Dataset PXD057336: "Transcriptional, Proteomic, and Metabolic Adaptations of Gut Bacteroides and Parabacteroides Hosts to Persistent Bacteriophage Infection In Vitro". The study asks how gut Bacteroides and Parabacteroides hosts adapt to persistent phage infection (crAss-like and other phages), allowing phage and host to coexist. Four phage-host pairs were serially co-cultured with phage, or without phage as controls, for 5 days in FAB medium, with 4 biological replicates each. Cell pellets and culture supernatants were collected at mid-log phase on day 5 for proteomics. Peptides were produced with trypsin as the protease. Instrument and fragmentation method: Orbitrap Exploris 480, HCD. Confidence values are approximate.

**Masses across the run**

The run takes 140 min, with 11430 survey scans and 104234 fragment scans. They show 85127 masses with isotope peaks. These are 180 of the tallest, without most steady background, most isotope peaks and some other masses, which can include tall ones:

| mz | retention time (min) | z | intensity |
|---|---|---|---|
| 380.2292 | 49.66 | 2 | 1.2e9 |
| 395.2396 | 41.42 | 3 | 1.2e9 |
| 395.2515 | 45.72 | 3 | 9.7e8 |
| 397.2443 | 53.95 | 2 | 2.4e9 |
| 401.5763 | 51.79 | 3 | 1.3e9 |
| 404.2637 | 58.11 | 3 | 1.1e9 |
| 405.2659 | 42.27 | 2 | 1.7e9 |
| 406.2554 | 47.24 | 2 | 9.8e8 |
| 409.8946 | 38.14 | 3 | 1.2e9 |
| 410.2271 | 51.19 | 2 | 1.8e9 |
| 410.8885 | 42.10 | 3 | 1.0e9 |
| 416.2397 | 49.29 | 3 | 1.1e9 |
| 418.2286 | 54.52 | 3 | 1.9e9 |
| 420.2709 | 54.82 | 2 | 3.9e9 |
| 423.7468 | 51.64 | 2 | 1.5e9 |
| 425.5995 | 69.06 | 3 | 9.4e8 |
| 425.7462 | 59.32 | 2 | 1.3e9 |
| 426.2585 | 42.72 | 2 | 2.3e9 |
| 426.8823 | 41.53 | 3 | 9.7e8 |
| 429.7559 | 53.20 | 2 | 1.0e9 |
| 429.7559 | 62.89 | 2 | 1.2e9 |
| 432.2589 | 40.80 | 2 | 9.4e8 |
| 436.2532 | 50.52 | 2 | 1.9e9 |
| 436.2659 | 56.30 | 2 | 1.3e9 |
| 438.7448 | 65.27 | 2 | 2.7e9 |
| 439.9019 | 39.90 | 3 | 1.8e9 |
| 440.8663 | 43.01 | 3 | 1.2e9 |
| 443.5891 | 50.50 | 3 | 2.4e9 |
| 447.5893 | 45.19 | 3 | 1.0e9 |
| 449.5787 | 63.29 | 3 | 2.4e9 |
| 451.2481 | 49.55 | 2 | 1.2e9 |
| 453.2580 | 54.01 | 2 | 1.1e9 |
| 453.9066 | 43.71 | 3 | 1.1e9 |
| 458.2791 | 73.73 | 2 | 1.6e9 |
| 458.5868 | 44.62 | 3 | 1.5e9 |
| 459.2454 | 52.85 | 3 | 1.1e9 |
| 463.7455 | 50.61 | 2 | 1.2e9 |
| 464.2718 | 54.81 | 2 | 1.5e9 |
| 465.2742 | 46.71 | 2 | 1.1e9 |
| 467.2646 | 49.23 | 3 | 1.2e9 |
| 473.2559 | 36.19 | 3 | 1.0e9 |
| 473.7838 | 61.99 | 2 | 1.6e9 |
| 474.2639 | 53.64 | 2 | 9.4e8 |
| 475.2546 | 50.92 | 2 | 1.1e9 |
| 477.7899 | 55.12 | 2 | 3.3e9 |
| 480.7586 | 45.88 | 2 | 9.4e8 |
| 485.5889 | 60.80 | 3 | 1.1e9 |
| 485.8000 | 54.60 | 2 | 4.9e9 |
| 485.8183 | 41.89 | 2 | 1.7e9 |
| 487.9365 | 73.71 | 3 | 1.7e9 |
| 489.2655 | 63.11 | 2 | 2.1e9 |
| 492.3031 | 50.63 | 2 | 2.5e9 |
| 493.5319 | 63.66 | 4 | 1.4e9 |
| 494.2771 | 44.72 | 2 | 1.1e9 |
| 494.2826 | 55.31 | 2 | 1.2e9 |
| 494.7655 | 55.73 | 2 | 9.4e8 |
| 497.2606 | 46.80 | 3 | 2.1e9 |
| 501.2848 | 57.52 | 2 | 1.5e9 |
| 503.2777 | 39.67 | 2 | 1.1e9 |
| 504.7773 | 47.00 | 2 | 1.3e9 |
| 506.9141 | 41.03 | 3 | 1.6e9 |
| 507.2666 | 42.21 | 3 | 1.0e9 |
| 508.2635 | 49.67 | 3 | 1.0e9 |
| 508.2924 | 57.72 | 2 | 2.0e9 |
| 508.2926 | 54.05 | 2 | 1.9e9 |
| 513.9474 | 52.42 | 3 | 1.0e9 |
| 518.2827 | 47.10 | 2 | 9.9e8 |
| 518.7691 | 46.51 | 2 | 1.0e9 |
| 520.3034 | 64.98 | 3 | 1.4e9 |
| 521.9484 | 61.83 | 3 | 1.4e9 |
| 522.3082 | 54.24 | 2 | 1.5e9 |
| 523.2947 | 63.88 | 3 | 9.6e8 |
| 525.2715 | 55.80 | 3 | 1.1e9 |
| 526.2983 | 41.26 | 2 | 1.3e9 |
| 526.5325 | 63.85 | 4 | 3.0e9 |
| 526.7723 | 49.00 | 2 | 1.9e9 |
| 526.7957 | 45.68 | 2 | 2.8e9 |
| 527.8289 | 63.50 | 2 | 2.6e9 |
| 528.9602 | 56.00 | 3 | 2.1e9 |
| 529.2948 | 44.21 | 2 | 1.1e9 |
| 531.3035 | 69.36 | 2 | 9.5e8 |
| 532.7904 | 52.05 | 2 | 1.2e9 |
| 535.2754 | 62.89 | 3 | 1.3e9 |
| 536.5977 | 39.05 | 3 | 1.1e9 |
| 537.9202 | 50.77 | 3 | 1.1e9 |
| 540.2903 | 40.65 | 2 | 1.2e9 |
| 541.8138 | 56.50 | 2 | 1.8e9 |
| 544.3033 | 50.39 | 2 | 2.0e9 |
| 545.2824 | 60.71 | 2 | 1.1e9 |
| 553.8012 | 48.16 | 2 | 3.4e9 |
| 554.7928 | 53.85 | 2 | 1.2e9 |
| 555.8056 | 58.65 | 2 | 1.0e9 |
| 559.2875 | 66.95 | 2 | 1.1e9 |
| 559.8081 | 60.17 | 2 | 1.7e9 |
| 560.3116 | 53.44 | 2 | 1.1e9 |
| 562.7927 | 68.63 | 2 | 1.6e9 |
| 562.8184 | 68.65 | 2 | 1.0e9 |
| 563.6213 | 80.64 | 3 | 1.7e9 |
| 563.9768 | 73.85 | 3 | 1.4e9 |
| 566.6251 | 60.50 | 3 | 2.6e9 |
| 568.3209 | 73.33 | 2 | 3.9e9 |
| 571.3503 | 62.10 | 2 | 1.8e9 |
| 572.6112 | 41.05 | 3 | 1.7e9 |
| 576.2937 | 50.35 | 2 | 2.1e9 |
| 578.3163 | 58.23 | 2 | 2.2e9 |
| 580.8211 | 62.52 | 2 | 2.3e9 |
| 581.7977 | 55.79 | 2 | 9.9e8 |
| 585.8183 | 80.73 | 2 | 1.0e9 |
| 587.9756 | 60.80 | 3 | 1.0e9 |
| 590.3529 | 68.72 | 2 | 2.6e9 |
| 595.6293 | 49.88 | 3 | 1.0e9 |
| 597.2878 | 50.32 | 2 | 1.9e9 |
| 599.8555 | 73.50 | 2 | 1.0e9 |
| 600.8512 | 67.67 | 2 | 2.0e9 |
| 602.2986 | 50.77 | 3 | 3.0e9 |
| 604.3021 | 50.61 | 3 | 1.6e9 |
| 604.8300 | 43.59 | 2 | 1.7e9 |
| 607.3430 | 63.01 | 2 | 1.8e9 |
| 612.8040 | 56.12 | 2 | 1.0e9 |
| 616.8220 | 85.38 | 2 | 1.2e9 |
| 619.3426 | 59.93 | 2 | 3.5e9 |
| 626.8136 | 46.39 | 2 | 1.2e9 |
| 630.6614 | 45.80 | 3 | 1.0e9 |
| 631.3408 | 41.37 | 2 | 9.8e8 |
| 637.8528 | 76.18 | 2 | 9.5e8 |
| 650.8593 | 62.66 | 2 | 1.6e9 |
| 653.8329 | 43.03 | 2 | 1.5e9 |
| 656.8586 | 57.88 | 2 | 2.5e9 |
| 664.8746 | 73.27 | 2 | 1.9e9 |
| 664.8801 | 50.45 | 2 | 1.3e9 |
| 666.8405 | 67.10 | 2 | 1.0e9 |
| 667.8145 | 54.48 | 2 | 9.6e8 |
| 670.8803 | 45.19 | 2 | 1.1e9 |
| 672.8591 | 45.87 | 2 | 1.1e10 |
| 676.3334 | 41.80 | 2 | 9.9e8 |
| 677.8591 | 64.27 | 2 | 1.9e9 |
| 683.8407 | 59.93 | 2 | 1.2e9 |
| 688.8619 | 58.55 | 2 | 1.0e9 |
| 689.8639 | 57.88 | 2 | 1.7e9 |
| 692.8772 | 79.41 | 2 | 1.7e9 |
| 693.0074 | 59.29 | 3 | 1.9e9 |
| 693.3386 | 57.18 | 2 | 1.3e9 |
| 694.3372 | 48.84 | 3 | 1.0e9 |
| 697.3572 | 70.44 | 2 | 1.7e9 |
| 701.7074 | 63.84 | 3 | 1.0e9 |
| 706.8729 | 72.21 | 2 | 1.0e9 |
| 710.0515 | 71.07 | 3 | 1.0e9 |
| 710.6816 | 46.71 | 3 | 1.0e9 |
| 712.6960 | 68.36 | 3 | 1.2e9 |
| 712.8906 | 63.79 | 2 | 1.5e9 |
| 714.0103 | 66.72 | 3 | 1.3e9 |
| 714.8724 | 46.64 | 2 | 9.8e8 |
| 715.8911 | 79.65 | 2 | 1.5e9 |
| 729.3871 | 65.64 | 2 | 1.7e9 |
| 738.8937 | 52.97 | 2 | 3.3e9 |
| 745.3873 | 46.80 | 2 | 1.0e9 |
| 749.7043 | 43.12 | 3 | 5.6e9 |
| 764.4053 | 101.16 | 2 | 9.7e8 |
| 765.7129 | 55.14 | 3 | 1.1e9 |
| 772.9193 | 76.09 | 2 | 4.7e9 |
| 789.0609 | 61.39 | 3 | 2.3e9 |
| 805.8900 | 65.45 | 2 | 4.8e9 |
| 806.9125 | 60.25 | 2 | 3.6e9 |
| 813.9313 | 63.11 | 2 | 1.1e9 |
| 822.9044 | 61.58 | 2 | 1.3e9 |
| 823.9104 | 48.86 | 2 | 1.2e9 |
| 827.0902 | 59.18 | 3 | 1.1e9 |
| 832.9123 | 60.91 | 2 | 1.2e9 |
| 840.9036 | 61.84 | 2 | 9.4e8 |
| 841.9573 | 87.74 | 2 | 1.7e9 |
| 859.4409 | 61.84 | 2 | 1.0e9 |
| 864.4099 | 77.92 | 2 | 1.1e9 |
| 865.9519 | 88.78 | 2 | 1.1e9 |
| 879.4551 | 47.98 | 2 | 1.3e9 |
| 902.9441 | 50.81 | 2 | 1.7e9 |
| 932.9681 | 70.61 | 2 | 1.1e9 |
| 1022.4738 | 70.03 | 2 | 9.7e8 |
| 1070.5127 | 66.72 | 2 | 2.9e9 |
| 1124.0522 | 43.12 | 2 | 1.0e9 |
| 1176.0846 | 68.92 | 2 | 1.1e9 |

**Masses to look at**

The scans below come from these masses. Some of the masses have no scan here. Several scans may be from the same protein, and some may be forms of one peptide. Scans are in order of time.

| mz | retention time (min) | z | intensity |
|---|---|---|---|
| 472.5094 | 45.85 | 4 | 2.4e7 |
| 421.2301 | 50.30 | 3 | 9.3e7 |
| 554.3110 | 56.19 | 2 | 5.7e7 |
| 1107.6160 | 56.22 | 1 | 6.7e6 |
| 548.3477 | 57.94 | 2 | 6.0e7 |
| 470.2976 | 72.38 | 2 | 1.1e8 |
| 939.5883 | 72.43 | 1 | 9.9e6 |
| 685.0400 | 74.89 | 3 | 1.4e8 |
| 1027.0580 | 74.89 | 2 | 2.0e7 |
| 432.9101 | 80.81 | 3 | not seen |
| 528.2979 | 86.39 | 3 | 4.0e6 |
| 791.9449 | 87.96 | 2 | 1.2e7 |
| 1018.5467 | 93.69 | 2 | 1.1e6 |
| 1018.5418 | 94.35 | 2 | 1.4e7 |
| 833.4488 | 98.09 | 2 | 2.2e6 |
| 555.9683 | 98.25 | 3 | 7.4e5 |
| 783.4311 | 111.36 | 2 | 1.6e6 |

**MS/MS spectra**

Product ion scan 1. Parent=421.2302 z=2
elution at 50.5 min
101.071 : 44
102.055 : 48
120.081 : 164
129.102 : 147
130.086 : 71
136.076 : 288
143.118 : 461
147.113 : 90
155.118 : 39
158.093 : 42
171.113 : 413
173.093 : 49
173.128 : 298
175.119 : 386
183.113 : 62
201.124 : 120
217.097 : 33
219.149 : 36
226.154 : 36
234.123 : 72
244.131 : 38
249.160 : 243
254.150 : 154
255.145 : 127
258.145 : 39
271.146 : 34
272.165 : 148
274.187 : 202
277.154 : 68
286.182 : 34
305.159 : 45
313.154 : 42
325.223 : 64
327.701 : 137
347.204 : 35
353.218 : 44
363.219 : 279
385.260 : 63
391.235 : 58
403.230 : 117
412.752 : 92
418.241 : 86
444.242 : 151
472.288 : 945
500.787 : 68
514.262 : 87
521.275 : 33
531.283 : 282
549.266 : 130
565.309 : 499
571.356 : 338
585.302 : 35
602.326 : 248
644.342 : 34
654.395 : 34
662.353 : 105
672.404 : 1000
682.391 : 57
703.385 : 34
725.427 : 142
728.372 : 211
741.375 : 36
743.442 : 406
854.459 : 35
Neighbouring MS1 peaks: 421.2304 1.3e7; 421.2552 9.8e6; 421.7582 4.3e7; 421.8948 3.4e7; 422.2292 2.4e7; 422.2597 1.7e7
Peptide matches: {"IYFATAR": "probable, 90%"}
From: Carbamoyl-phosphate synthase (Glutamine-hydrolyzing) large subunit (carB, A0AAQ0LNT8, Bacteroides intestinalis)
Annotated peaks:
  175.119 y1+
  347.204 y3+
  418.241 y4+
  565.309 y5+
  728.372 y6+
  277.154 b2+
  158.093 y1-NH3+
  249.160 a2+
  120.081 F immonium
  136.076 Y immonium
Apparently also in the isolation window: KDGFTLAQEVR [z=3] - b2+ 244.131, y2+ 274.187, y3+ 403.230, b5+ 549.266, y5+ 602.326, b6+ 662.353

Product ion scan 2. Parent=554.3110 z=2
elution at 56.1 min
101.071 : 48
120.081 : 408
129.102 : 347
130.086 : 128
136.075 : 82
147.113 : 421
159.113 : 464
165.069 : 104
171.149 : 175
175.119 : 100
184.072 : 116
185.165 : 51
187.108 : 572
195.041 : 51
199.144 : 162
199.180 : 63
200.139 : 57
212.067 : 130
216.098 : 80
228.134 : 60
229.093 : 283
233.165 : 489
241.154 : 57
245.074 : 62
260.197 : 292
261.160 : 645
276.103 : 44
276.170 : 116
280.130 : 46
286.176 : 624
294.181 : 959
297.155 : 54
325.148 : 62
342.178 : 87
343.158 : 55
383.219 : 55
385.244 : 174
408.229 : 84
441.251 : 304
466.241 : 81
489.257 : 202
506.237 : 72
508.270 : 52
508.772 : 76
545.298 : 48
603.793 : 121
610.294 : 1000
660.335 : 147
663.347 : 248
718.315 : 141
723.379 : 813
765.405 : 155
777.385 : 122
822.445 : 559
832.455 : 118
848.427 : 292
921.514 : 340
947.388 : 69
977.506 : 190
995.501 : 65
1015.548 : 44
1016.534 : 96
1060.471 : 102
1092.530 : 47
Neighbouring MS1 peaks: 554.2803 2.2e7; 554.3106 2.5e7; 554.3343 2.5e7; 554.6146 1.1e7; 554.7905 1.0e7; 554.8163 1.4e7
Peptide matches: {"SVVVLGSGAYR": "confident, 99%"}
From: Carbamoyl-phosphate synthase (Glutamine-hydrolyzing) large subunit (carB, A0AAQ0LNT8, Bacteroides intestinalis)
Annotated peaks:
  175.119 y1+
  466.241 y4+
  610.294 y6+
  723.379 y7+
  822.445 y8+
  921.514 y9+
  187.108 b2+
  286.176 b3+
  385.244 b4+
  159.113 a2+
  216.098 internal SGA
  136.075 Y immonium
Apparently also in the isolation window: LFANPYNAAK [z=2] - y1+ 147.113, b2+ 261.160, y6+ 663.347, y7+ 777.385, y8+ 848.427, y9+ 995.501

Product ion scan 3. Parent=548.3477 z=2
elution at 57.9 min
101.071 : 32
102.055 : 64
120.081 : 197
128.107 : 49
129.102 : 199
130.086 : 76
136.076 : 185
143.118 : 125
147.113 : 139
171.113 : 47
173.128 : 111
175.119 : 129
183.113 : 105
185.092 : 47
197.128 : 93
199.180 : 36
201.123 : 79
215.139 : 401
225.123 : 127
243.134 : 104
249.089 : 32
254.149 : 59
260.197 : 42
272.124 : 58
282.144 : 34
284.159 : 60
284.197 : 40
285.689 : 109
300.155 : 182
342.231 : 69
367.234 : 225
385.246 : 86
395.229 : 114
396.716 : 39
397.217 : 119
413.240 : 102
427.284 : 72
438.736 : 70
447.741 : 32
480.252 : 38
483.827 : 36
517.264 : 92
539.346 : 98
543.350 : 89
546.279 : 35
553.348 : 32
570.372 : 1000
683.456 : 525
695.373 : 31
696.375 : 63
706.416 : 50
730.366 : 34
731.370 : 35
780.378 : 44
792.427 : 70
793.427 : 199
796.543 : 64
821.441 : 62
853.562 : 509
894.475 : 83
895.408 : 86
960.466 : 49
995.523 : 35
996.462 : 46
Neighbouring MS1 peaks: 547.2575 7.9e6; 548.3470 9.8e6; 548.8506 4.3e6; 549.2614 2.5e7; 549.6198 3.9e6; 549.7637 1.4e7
Peptide matches: {"ELGILPAVKR": "confident, 99%"}
From: Carbamoyl-phosphate synthase (Glutamine-hydrolyzing) large subunit (carB, A0AAQ0LNT8, Bacteroides intestinalis)
Annotated peaks:
  175.119 y1+
  570.372 y5+
  285.689 y5++
  683.456 y6+
  342.231 y6++
  796.543 y7+
  853.562 y8+
  427.284 y8++
  483.827 y9++
  243.134 b2+
  300.155 b3+
  413.240 b4+
  553.348 y5-NH3+
  225.123 b2-H2O+
  282.144 b3-H2O+
  395.229 b4-H2O+
  102.055 a1+
  215.139 a2+
  385.246 a4+
  539.346 p-H2O++
  143.118 internal LG-CO
  171.113 internal LG
  284.197 internal LGI

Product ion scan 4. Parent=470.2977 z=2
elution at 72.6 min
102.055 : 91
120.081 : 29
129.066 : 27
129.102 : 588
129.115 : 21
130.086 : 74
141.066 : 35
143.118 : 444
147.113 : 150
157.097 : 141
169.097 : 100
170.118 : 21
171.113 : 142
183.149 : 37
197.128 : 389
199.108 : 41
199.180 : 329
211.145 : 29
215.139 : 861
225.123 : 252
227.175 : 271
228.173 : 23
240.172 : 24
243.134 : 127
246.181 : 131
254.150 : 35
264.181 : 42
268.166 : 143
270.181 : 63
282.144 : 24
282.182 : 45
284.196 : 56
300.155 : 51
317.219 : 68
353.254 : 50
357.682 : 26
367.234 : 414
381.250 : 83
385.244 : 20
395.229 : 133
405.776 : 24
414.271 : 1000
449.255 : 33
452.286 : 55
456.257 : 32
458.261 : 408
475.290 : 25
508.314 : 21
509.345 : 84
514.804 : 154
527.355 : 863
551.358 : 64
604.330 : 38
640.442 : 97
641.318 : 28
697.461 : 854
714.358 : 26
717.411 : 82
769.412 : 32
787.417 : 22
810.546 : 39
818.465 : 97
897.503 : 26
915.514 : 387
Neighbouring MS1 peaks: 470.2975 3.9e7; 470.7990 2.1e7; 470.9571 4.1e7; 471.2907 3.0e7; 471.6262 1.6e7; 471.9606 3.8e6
Against scan 3, the neutral mass is about 156.10 Da lighter. Shared peaks include scan 3's b2+ and b3+. Moved by the same mass, divided by the ion's charge: that scan's y5+ to 414.271 (y4+ here), y6+ to 527.355 (y5+ here), y6++ to 264.181 (y5++ here), y7+ to 640.442 (y6+ here), y8+ to 697.461 (y7+ here).
Peptide matches: {"ELGILPAVK": "confident, 99%"}
From: Carbamoyl-phosphate synthase (Glutamine-hydrolyzing) large subunit (carB, A0AAQ0LNT8, Bacteroides intestinalis)
Annotated peaks:
  147.113 y1+
  246.181 y2+
  317.219 y3+
  414.271 y4+
  527.355 y5+
  264.181 y5++
  640.442 y6+
  697.461 y7+
  810.546 y8+
  405.776 y8++
  243.134 b2+
  300.155 b3+
  129.102 y1-H2O+
  130.086 y1-NH3+
  228.173 y2-H2O+
  225.123 b2-H2O+
  282.144 b3-H2O+
  395.229 b4-H2O+
  508.314 b5-H2O+
  102.055 a1+
  215.139 a2+
  143.118 internal LG-CO
  169.097 internal PA
  171.113 internal LG
  183.149 internal LP-CO
  199.180 internal IL-CO
  211.145 internal LP
  227.175 internal IL
  268.166 internal PAV
  282.182 internal LPA
  284.196 internal LGI
  381.250 internal GILP
Apparently also in the isolation window: GVLILPTLEEAKK [z=3] - b2+ 157.097, b3+ 270.181, y4+ 475.290, y5+ 604.330, y6+ 717.411, y7+ 818.465, y8+ 915.514

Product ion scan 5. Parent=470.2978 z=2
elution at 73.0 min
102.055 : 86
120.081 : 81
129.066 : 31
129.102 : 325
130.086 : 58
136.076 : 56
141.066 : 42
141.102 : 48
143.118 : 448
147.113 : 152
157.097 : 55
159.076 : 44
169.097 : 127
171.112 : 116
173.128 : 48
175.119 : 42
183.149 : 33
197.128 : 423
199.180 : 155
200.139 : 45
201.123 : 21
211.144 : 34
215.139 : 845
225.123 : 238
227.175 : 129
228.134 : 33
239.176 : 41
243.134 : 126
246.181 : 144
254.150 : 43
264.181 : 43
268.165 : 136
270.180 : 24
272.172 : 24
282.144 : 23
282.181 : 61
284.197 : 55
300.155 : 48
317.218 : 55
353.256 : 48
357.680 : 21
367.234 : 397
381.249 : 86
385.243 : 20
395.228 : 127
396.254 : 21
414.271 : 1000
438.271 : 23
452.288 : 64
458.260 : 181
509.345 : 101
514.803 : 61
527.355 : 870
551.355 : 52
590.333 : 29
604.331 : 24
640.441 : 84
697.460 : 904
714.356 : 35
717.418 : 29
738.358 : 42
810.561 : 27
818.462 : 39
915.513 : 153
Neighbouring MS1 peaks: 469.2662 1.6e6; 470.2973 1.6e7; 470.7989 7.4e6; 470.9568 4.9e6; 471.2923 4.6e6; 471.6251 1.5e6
The same precursor as scan 4 and at about the same time. Recurring here: scan 4's y1+, y2+, y3+, y4+, y5+, y5++, y6+ and y7+.
Peptide matches: {"ELGILPAVK": "confident, 99%"}
From: Carbamoyl-phosphate synthase (Glutamine-hydrolyzing) large subunit (carB, A0AAQ0LNT8, Bacteroides intestinalis)
Annotated peaks:
  147.113 y1+
  246.181 y2+
  317.218 y3+
  414.271 y4+
  527.355 y5+
  264.181 y5++
  640.441 y6+
  697.460 y7+
  243.134 b2+
  300.155 b3+
  129.102 y1-H2O+
  130.086 y1-NH3+
  225.123 b2-H2O+
  282.144 b3-H2O+
  395.228 b4-H2O+
  102.055 a1+
  215.139 a2+
  141.102 internal PA-CO
  143.118 internal LG-CO
  169.097 internal PA
  171.112 internal LG
  183.149 internal LP-CO
  199.180 internal IL-CO
  211.144 internal LP
  227.175 internal IL
  268.165 internal PAV
  282.181 internal LPA
  284.197 internal LGI
  381.249 internal GILP
Apparently also in the isolation window: GVLILPTLEEAKK [z=3] - b2+ 157.097, b3+ 270.180, y5+ 604.331, y6+ 717.418, y7+ 818.462, y8+ 915.513

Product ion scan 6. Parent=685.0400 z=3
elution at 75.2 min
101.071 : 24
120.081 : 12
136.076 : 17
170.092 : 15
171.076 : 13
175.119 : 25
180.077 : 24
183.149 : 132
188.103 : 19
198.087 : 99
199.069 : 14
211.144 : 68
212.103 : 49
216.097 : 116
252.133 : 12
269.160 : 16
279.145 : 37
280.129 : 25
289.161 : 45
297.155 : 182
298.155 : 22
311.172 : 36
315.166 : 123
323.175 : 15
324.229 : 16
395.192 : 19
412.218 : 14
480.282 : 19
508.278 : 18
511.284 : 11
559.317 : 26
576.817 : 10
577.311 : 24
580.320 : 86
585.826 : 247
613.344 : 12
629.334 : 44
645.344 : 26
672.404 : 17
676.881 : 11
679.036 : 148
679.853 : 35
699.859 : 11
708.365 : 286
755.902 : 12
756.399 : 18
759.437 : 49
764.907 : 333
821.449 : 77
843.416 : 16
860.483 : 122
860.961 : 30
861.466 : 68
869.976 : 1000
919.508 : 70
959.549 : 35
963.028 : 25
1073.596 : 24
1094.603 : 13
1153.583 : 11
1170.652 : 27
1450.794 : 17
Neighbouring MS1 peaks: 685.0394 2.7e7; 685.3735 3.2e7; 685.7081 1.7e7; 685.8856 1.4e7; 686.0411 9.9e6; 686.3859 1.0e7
Peptide matches: {"QSVPILGTSPISIDRAENR": "possible, 50%", "QSVPILGTSPLSIDRAENR": "possible, 50%"}
Leucine and isoleucine cannot be told apart here.
From: Carbamoyl-phosphate synthase (Glutamine-hydrolyzing) large subunit (carB, A0AAQ0LNT8, Bacteroides intestinalis)
Annotated peaks for the first candidate:
  175.119 y1+
  289.161 y2+
  645.344 y5+
  323.175 y5++
  629.334 y11++
  679.853 y12++
  708.365 y13++
  764.907 y14++
  821.449 y15++
  869.976 y16++
  580.320 y16+++
  919.508 y17++
  613.344 y17+++
  963.028 y18++
  216.097 b2+
  315.166 b3+
  412.218 b4+
  755.902 y14-H2O++
  756.399 y14-NH3++
  861.466 y16-NH3++
  198.087 b2-H2O+
  199.069 b2-NH3+
  297.155 b3-H2O+
  395.192 b4-NH3+
  508.278 b5-NH3+
  101.071 a1+
  188.103 a2+
  679.036 p-H2O+++
  183.149 internal PI-CO
  211.144 internal PI
  324.229 internal PIL
Apparently also in the isolation window: LSPNVTSIAEIAR [z=2] - b5+ 511.284, y5+ 559.317, y6+ 672.404, y7+ 759.437, y8+ 860.483, y9+ 959.549, y10+ 1073.596, y11+ 1170.652

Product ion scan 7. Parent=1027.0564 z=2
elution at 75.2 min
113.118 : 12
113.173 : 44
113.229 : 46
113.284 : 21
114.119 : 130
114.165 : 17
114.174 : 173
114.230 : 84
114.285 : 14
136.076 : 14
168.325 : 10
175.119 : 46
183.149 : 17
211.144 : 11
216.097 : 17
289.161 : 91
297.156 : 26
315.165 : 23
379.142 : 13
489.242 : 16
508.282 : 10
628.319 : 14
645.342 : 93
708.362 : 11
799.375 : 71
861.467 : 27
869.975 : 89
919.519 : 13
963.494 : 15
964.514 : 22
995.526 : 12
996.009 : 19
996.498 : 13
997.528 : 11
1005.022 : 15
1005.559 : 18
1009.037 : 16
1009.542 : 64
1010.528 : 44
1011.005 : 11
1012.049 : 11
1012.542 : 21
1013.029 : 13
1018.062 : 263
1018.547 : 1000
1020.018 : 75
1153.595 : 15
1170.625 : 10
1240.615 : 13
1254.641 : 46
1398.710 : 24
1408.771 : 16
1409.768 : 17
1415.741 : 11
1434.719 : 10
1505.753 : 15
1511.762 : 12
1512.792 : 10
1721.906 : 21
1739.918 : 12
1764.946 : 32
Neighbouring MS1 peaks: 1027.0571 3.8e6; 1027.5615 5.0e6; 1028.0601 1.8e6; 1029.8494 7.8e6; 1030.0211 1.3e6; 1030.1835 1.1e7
Peptide matches: {"QSVPILGTSPISIDRAENR": "possible, 45%", "QSVPILGTSPLSIDRAENR": "possible, 45%"}
Leucine and isoleucine cannot be told apart here.
From: Carbamoyl-phosphate synthase (Glutamine-hydrolyzing) large subunit (carB, A0AAQ0LNT8, Bacteroides intestinalis)
Annotated peaks for the first candidate:
  175.119 y1+
  289.161 y2+
  489.242 y4+
  645.342 y5+
  1170.625 y10+
  708.362 y13++
  869.975 y16++
  919.519 y17++
  216.097 b2+
  315.165 b3+
  1408.771 b14+
  1764.946 b17+
  628.319 y5-NH3+
  1153.595 y10-NH3+
  1240.615 y11-NH3+
  1398.710 y13-NH3+
  1721.906 y16-NH3+
  861.467 y16-NH3++
  297.156 b3-H2O+
  508.282 b5-NH3+
  1018.547 p-NH3++
  183.149 internal PI-CO
  211.144 internal PI
  1409.768 b14+ isotope

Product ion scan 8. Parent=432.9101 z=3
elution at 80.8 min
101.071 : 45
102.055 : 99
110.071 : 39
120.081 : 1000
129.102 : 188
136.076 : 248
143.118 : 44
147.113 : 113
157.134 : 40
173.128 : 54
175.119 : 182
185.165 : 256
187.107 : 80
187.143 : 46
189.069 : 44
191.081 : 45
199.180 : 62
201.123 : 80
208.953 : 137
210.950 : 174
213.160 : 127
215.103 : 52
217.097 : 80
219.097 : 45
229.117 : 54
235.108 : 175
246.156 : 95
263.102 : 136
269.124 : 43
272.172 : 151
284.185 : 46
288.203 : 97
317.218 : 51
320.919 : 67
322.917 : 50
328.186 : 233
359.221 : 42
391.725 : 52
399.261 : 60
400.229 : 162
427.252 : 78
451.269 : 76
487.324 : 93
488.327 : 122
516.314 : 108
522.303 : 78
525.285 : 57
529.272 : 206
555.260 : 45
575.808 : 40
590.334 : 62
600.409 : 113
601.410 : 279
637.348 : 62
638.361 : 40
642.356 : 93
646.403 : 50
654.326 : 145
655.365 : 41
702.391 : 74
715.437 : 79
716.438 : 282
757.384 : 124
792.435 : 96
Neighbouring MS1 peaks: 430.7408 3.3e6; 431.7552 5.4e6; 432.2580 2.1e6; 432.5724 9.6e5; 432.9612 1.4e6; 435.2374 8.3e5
Peptide matches: {"VLDVIDLEQPR": "confident, 99%"}
From: Carbamoyl-phosphate synthase (Glutamine-hydrolyzing) large subunit (carB, A0AAQ0LNT8, Bacteroides intestinalis)
Annotated peaks:
  175.119 y1+
  272.172 y2+
  400.229 y3+
  529.272 y4+
  642.356 y5+
  757.384 y6+
  213.160 b2+
  328.186 b3+
  427.252 b4+
  655.365 b6+
  185.165 a2+
  399.261 a4+
  101.071 Q immonium
  102.055 E immonium

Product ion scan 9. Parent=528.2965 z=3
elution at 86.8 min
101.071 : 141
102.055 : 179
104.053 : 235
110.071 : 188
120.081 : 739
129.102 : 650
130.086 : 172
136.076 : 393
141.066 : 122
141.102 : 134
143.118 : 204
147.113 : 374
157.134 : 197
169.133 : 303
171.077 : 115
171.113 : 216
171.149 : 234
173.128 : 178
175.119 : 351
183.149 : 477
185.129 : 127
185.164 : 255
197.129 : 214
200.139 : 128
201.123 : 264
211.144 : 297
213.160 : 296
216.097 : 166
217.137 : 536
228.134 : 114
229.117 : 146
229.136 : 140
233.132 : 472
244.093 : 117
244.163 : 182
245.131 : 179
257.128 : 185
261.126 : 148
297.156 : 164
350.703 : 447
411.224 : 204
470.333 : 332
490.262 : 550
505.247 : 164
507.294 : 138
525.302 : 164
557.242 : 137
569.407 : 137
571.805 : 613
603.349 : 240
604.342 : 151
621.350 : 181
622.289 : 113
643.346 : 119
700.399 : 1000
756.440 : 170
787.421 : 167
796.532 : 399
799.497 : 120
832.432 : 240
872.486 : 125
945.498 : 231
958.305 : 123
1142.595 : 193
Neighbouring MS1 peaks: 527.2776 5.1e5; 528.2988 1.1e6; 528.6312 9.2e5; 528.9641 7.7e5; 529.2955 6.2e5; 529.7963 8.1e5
Peptide matches: {"QSVPILGTSPISIDR": "possible, 50%", "QSVPILGTSPLSIDR": "possible, 50%"}
Leucine and isoleucine cannot be told apart here.
From: Carbamoyl-phosphate synthase (Glutamine-hydrolyzing) large subunit (carB, A0AAQ0LNT8, Bacteroides intestinalis)
Annotated peaks for the first candidate:
  175.119 y1+
  490.262 y4+
  603.349 y5+
  700.399 y6+
  350.703 y6++
  945.498 y9+
  216.097 b2+
  525.302 b5+
  297.156 b3-H2O+
  507.294 b5-H2O+
  101.071 a1+

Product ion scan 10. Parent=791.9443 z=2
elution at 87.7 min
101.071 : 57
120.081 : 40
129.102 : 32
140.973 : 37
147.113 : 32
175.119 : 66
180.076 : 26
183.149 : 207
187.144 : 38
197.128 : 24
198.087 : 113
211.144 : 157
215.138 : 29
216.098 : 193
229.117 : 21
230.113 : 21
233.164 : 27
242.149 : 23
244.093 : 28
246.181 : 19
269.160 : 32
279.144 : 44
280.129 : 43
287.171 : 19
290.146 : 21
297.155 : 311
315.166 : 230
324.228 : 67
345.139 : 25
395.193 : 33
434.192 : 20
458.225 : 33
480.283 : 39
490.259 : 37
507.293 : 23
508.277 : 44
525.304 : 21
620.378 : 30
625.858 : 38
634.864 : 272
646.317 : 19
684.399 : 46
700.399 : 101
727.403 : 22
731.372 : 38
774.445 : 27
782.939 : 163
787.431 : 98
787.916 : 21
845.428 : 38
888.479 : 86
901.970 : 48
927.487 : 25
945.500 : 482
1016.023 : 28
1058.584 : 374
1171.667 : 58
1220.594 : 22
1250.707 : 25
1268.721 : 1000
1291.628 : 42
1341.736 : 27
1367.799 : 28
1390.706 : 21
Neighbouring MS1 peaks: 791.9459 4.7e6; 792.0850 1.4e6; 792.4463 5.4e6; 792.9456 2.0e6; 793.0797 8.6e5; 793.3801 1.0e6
Peptide matches: {"QSVPILGTSPISIDR": "possible, 50%", "QSVPILGTSPLSIDR": "possible, 50%"}
Leucine and isoleucine cannot be told apart here.
From: Carbamoyl-phosphate synthase (Glutamine-hydrolyzing) large subunit (carB, A0AAQ0LNT8, Bacteroides intestinalis)
Annotated peaks for the first candidate:
  175.119 y1+
  290.146 y2+
  490.259 y4+
  700.399 y6+
  787.431 y7+
  888.479 y8+
  945.500 y9+
  1058.584 y10+
  1171.667 y11+
  1268.721 y12+
  634.864 y12++
  1367.799 y13+
  684.399 y13++
  216.098 b2+
  315.166 b3+
  525.304 b5+
  927.487 y9-H2O+
  1250.707 y12-H2O+
  625.858 y12-H2O++
  198.087 b2-H2O+
  297.155 b3-H2O+
  395.193 b4-NH3+
  507.293 b5-H2O+
  508.277 b5-NH3+
  620.378 b6-H2O+
  101.071 a1+
  287.171 a3+
  782.939 p-H2O++
  183.149 internal PI-CO
  197.128 internal VP
  211.144 internal PI
  229.117 internal ID
  324.228 internal PIL

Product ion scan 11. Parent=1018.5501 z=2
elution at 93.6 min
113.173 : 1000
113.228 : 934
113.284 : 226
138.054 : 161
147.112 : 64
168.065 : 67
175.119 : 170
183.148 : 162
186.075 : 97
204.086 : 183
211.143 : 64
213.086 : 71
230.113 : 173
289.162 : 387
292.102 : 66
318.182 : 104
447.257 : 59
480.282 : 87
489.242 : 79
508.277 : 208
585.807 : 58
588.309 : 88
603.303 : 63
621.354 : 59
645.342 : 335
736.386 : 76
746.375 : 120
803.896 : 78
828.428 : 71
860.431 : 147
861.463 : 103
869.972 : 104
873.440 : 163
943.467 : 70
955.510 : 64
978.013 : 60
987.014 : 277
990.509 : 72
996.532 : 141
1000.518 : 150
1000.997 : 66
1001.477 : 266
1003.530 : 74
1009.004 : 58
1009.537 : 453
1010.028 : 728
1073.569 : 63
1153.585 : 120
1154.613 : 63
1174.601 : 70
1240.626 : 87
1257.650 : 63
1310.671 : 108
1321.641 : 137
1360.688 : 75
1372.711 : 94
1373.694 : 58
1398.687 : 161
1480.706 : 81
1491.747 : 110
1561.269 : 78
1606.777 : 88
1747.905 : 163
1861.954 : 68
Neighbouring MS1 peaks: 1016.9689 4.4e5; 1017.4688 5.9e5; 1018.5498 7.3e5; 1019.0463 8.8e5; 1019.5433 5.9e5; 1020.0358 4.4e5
Peptide matches: {"[Gln->pyro-Glu]-QSVPILGTSPISIDRAENR": "possible, 45%", "[Gln->pyro-Glu]-QSVPILGTSPLSIDRAENR": "possible, 45%"}
Leucine and isoleucine cannot be told apart here.
From: Carbamoyl-phosphate synthase (Glutamine-hydrolyzing) large subunit (carB, A0AAQ0LNT8, Bacteroides intestinalis)
Annotated peaks for the first candidate:
  175.119 y1+
  289.162 y2+
  489.242 y4+
  645.342 y5+
  873.440 y7+
  1073.569 y9+
  585.807 y10++
  1257.650 y11+
  869.972 y16++
  508.277 b5+
  621.354 b6+
  1747.905 b17+
  1861.954 b18+
  943.467 y8-NH3+
  1153.585 y10-NH3+
  1240.626 y11-NH3+
  1398.687 y13-NH3+
  861.463 y16-NH3++
  480.282 a5+
  1009.537 p-H2O++
  1010.028 p-NH3++
Apparently also in the isolation window: FGILDGLM[Oxidation]TTVHSTTATQK [z=2] - y1+ 147.112, b3+ 318.182, y4+ 447.257, y7+ 736.386, y11+ 1174.601, y12+ 1321.641, y14+ 1491.747, y15+ 1606.777

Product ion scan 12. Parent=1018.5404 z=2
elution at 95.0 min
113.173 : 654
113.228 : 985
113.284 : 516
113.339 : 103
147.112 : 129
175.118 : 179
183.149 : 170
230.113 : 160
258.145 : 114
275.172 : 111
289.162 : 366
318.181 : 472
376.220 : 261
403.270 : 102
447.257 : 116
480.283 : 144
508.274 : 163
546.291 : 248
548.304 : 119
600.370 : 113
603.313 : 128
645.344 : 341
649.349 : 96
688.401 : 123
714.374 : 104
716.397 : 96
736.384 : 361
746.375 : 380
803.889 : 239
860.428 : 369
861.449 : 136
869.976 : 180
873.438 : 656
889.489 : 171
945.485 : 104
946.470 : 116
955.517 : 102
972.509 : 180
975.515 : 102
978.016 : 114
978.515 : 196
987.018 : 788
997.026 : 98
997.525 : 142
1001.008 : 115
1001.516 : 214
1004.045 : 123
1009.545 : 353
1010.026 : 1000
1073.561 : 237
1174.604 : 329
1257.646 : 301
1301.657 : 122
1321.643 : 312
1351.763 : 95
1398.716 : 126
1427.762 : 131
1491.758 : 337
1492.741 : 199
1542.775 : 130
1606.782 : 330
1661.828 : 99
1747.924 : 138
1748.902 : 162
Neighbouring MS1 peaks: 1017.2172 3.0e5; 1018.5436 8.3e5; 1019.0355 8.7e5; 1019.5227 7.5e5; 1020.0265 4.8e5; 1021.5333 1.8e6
Peptide matches: {"[Gln->pyro-Glu]-QSVPILGTSPISIDRAENR": "possible, 45%", "[Gln->pyro-Glu]-QSVPILGTSPLSIDRAENR": "possible, 45%"}
Leucine and isoleucine cannot be told apart here.
From: Carbamoyl-phosphate synthase (Glutamine-hydrolyzing) large subunit (carB, A0AAQ0LNT8, Bacteroides intestinalis)
Annotated peaks for the first candidate:
  175.118 y1+
  289.162 y2+
  645.344 y5+
  873.438 y7+
  1073.561 y9+
  1257.646 y11+
  869.976 y16++
  508.274 b5+
  1747.924 b17+
  1398.716 y13-NH3+
  861.449 y16-NH3++
  945.485 b10-H2O+
  946.470 b10-NH3+
  1009.545 p-H2O++
  1010.026 p-NH3++
Apparently also in the isolation window: FGILDGLM[Oxidation]TTVHSTTATQK [z=2] - y1+ 147.112, y2+ 275.172, b3+ 318.181, y3+ 376.220, y4+ 447.257, b5+ 546.291, y5+ 548.304, b6+ 603.313, y6+ 649.349, b7+ 716.397, y7+ 736.384, y9+ 972.509, y11+ 1174.604, b12+ 1301.657

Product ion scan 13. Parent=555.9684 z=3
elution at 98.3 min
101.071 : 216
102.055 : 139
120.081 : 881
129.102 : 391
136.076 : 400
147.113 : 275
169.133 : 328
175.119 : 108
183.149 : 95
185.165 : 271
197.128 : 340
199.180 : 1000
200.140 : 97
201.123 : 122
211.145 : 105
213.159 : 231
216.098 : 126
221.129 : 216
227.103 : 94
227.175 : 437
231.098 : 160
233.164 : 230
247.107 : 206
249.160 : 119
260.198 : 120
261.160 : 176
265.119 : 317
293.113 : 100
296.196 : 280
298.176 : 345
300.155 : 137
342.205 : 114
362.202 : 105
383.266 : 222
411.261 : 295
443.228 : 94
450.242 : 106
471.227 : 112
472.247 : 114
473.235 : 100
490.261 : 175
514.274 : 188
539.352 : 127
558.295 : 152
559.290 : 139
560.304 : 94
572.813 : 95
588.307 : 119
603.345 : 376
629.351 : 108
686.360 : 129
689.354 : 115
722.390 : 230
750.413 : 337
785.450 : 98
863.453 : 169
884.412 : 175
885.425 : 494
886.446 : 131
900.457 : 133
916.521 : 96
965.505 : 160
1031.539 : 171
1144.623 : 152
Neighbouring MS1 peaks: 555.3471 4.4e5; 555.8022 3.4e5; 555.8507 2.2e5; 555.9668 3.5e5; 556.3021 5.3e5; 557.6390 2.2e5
Peptide matches: {"EYPVVISQFLQNTK": "confident, 99%"}
From: Carbamoyl-phosphate synthase (Glutamine-hydrolyzing) large subunit (carB, A0AAQ0LNT8, Bacteroides intestinalis)
Annotated peaks:
  147.113 y1+
  362.202 y3+
  490.261 y4+
  603.345 y5+
  750.413 y6+
  965.505 y8+
  293.113 b2+
  588.307 b5+
  129.102 y1-H2O+
  472.247 y4-H2O+
  473.235 y4-NH3+
  471.227 b4-H2O+
  102.055 a1+
  265.119 a2+
  560.304 a5+
  296.196 internal PVV
  101.071 Q immonium
  120.081 F immonium
  136.076 Y immonium

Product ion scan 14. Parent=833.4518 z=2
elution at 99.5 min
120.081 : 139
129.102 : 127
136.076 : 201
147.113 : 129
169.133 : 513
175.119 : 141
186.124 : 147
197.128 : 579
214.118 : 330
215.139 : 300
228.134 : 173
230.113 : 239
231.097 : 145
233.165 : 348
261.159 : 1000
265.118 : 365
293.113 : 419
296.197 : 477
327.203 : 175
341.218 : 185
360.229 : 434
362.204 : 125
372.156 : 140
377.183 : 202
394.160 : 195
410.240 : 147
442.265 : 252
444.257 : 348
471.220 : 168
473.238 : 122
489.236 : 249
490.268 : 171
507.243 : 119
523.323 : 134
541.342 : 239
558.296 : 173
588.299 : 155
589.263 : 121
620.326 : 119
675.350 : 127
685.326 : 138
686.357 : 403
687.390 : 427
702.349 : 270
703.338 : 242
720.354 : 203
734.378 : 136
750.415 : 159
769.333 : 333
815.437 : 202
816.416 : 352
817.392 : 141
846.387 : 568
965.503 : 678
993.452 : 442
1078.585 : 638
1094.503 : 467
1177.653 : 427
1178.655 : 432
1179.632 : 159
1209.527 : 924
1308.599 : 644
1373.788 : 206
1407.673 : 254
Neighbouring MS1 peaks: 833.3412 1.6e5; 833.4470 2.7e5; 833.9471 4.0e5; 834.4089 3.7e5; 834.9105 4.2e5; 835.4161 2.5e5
The same neutral mass as scan 13, in a different charge state. Recurring here: scan 13's b2+, b5+, y1+, y3+, y4+, y6+ and y8+.
Peptide matches: {"EYPVVISQFLQNTK": "probable, 90%"}
From: Carbamoyl-phosphate synthase (Glutamine-hydrolyzing) large subunit (carB, A0AAQ0LNT8, Bacteroides intestinalis)
Annotated peaks:
  147.113 y1+
  362.204 y3+
  490.268 y4+
  750.415 y6+
  965.503 y8+
  1078.585 y9+
  1177.653 y10+
  1373.788 y12+
  687.390 y12++
  293.113 b2+
  489.236 b4+
  588.299 b5+
  129.102 y1-H2O+
  473.238 y4-NH3+
  372.156 b3-H2O+
  471.220 b4-H2O+
  265.118 a2+
  296.197 internal PVV
  120.081 F immonium
  136.076 Y immonium
  1178.655 y10+ isotope
Apparently also in the isolation window: LFVVDTFC[Carbamidomethyl]GANPATR [z=2] - y1+ 175.119, b2+ 261.159, b3+ 360.229, y4+ 444.257, y5+ 558.296, y7+ 686.357, y8+ 846.387, y9+ 993.452, y10+ 1094.503, y11+ 1209.527, y12+ 1308.599, y13+ 1407.673

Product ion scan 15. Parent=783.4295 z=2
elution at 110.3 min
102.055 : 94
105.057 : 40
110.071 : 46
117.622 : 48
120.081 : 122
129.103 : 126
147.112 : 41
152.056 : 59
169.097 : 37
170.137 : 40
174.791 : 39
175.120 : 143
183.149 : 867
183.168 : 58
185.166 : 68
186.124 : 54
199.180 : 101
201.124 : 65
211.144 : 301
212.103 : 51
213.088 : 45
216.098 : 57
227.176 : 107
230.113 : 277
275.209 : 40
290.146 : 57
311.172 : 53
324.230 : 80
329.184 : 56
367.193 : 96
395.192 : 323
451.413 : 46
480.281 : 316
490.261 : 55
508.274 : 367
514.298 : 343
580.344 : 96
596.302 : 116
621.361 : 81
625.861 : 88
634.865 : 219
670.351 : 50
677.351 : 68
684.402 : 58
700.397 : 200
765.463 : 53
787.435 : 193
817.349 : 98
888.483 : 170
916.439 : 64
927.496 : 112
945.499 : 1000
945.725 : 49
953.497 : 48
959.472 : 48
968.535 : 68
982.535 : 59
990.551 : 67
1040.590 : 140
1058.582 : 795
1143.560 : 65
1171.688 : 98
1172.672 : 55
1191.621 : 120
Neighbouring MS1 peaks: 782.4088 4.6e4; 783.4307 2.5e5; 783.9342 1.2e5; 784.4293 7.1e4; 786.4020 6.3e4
Peptide matches: {"[Gln->pyro-Glu]-QSVPILGTSPISIDR": "possible, 50%", "[Gln->pyro-Glu]-QSVPILGTSPLSIDR": "possible, 50%"}
Leucine and isoleucine cannot be told apart here.
From: Carbamoyl-phosphate synthase (Glutamine-hydrolyzing) large subunit (carB, A0AAQ0LNT8, Bacteroides intestinalis)
Annotated peaks for the first candidate:
  175.120 y1+
  290.146 y2+
  490.261 y4+
  700.397 y6+
  787.435 y7+
  888.483 y8+
  945.499 y9+
  1058.582 y10+
  634.865 y12++
  684.402 y13++
  395.192 b4+
  508.274 b5+
  621.361 b6+
  927.496 y9-H2O+
  1040.590 y10-H2O+
  625.861 y12-H2O++
  480.281 a5+
  183.149 internal PI-CO
  199.180 internal IL-CO
  201.124 internal IS
  211.144 internal PI
  227.176 internal IL
  324.230 internal PIL

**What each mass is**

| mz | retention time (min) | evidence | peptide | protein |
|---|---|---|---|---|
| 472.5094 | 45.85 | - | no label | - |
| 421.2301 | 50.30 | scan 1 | IYFATAR | carB |
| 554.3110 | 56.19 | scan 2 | SVVVLGSGAYR | carB |
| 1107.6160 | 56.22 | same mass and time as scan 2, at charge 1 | SVVVLGSGAYR | carB |
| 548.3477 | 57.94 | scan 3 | ELGILPAVKR | carB |
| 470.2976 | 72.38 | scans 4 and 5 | ELGILPAVK | carB |
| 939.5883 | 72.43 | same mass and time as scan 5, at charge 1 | ELGILPAVK | carB |
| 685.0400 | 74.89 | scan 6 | QSVPILGTSPISIDRAENR (I or L uncertain) | carB |
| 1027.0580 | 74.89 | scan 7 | QSVPILGTSPISIDRAENR (I or L uncertain) | carB |
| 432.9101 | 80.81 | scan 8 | VLDVIDLEQPR | carB |
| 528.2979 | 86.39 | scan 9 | QSVPILGTSPISIDR (I or L uncertain) | carB |
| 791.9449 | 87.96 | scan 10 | QSVPILGTSPISIDR (I or L uncertain) | carB |
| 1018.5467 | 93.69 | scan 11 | [Gln->pyro-Glu]-QSVPILGTSPISIDRAENR (I or L uncertain) | carB |
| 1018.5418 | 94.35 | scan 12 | [Gln->pyro-Glu]-QSVPILGTSPISIDRAENR (I or L uncertain) | carB |
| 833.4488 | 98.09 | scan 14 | EYPVVISQFLQNTK | carB |
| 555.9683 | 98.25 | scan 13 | EYPVVISQFLQNTK | carB |
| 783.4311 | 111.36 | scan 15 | [Gln->pyro-Glu]-QSVPILGTSPISIDR (I or L uncertain) | carB |

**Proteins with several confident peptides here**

- Scans 1, 2, 3, 4, 5, 6, 7, 8, 9, 10, 11, 12, 13, 14 and 15: 8 peptides of Carbamoyl-phosphate synthase (Glutamine-hydrolyzing) large subunit (carB, A0AAQ0LNT8, Bacteroides intestinalis). These scans cover residues 515-524, 558-568, 623-633, 654-672, 744-757 and 798-804 of its 1072 residues.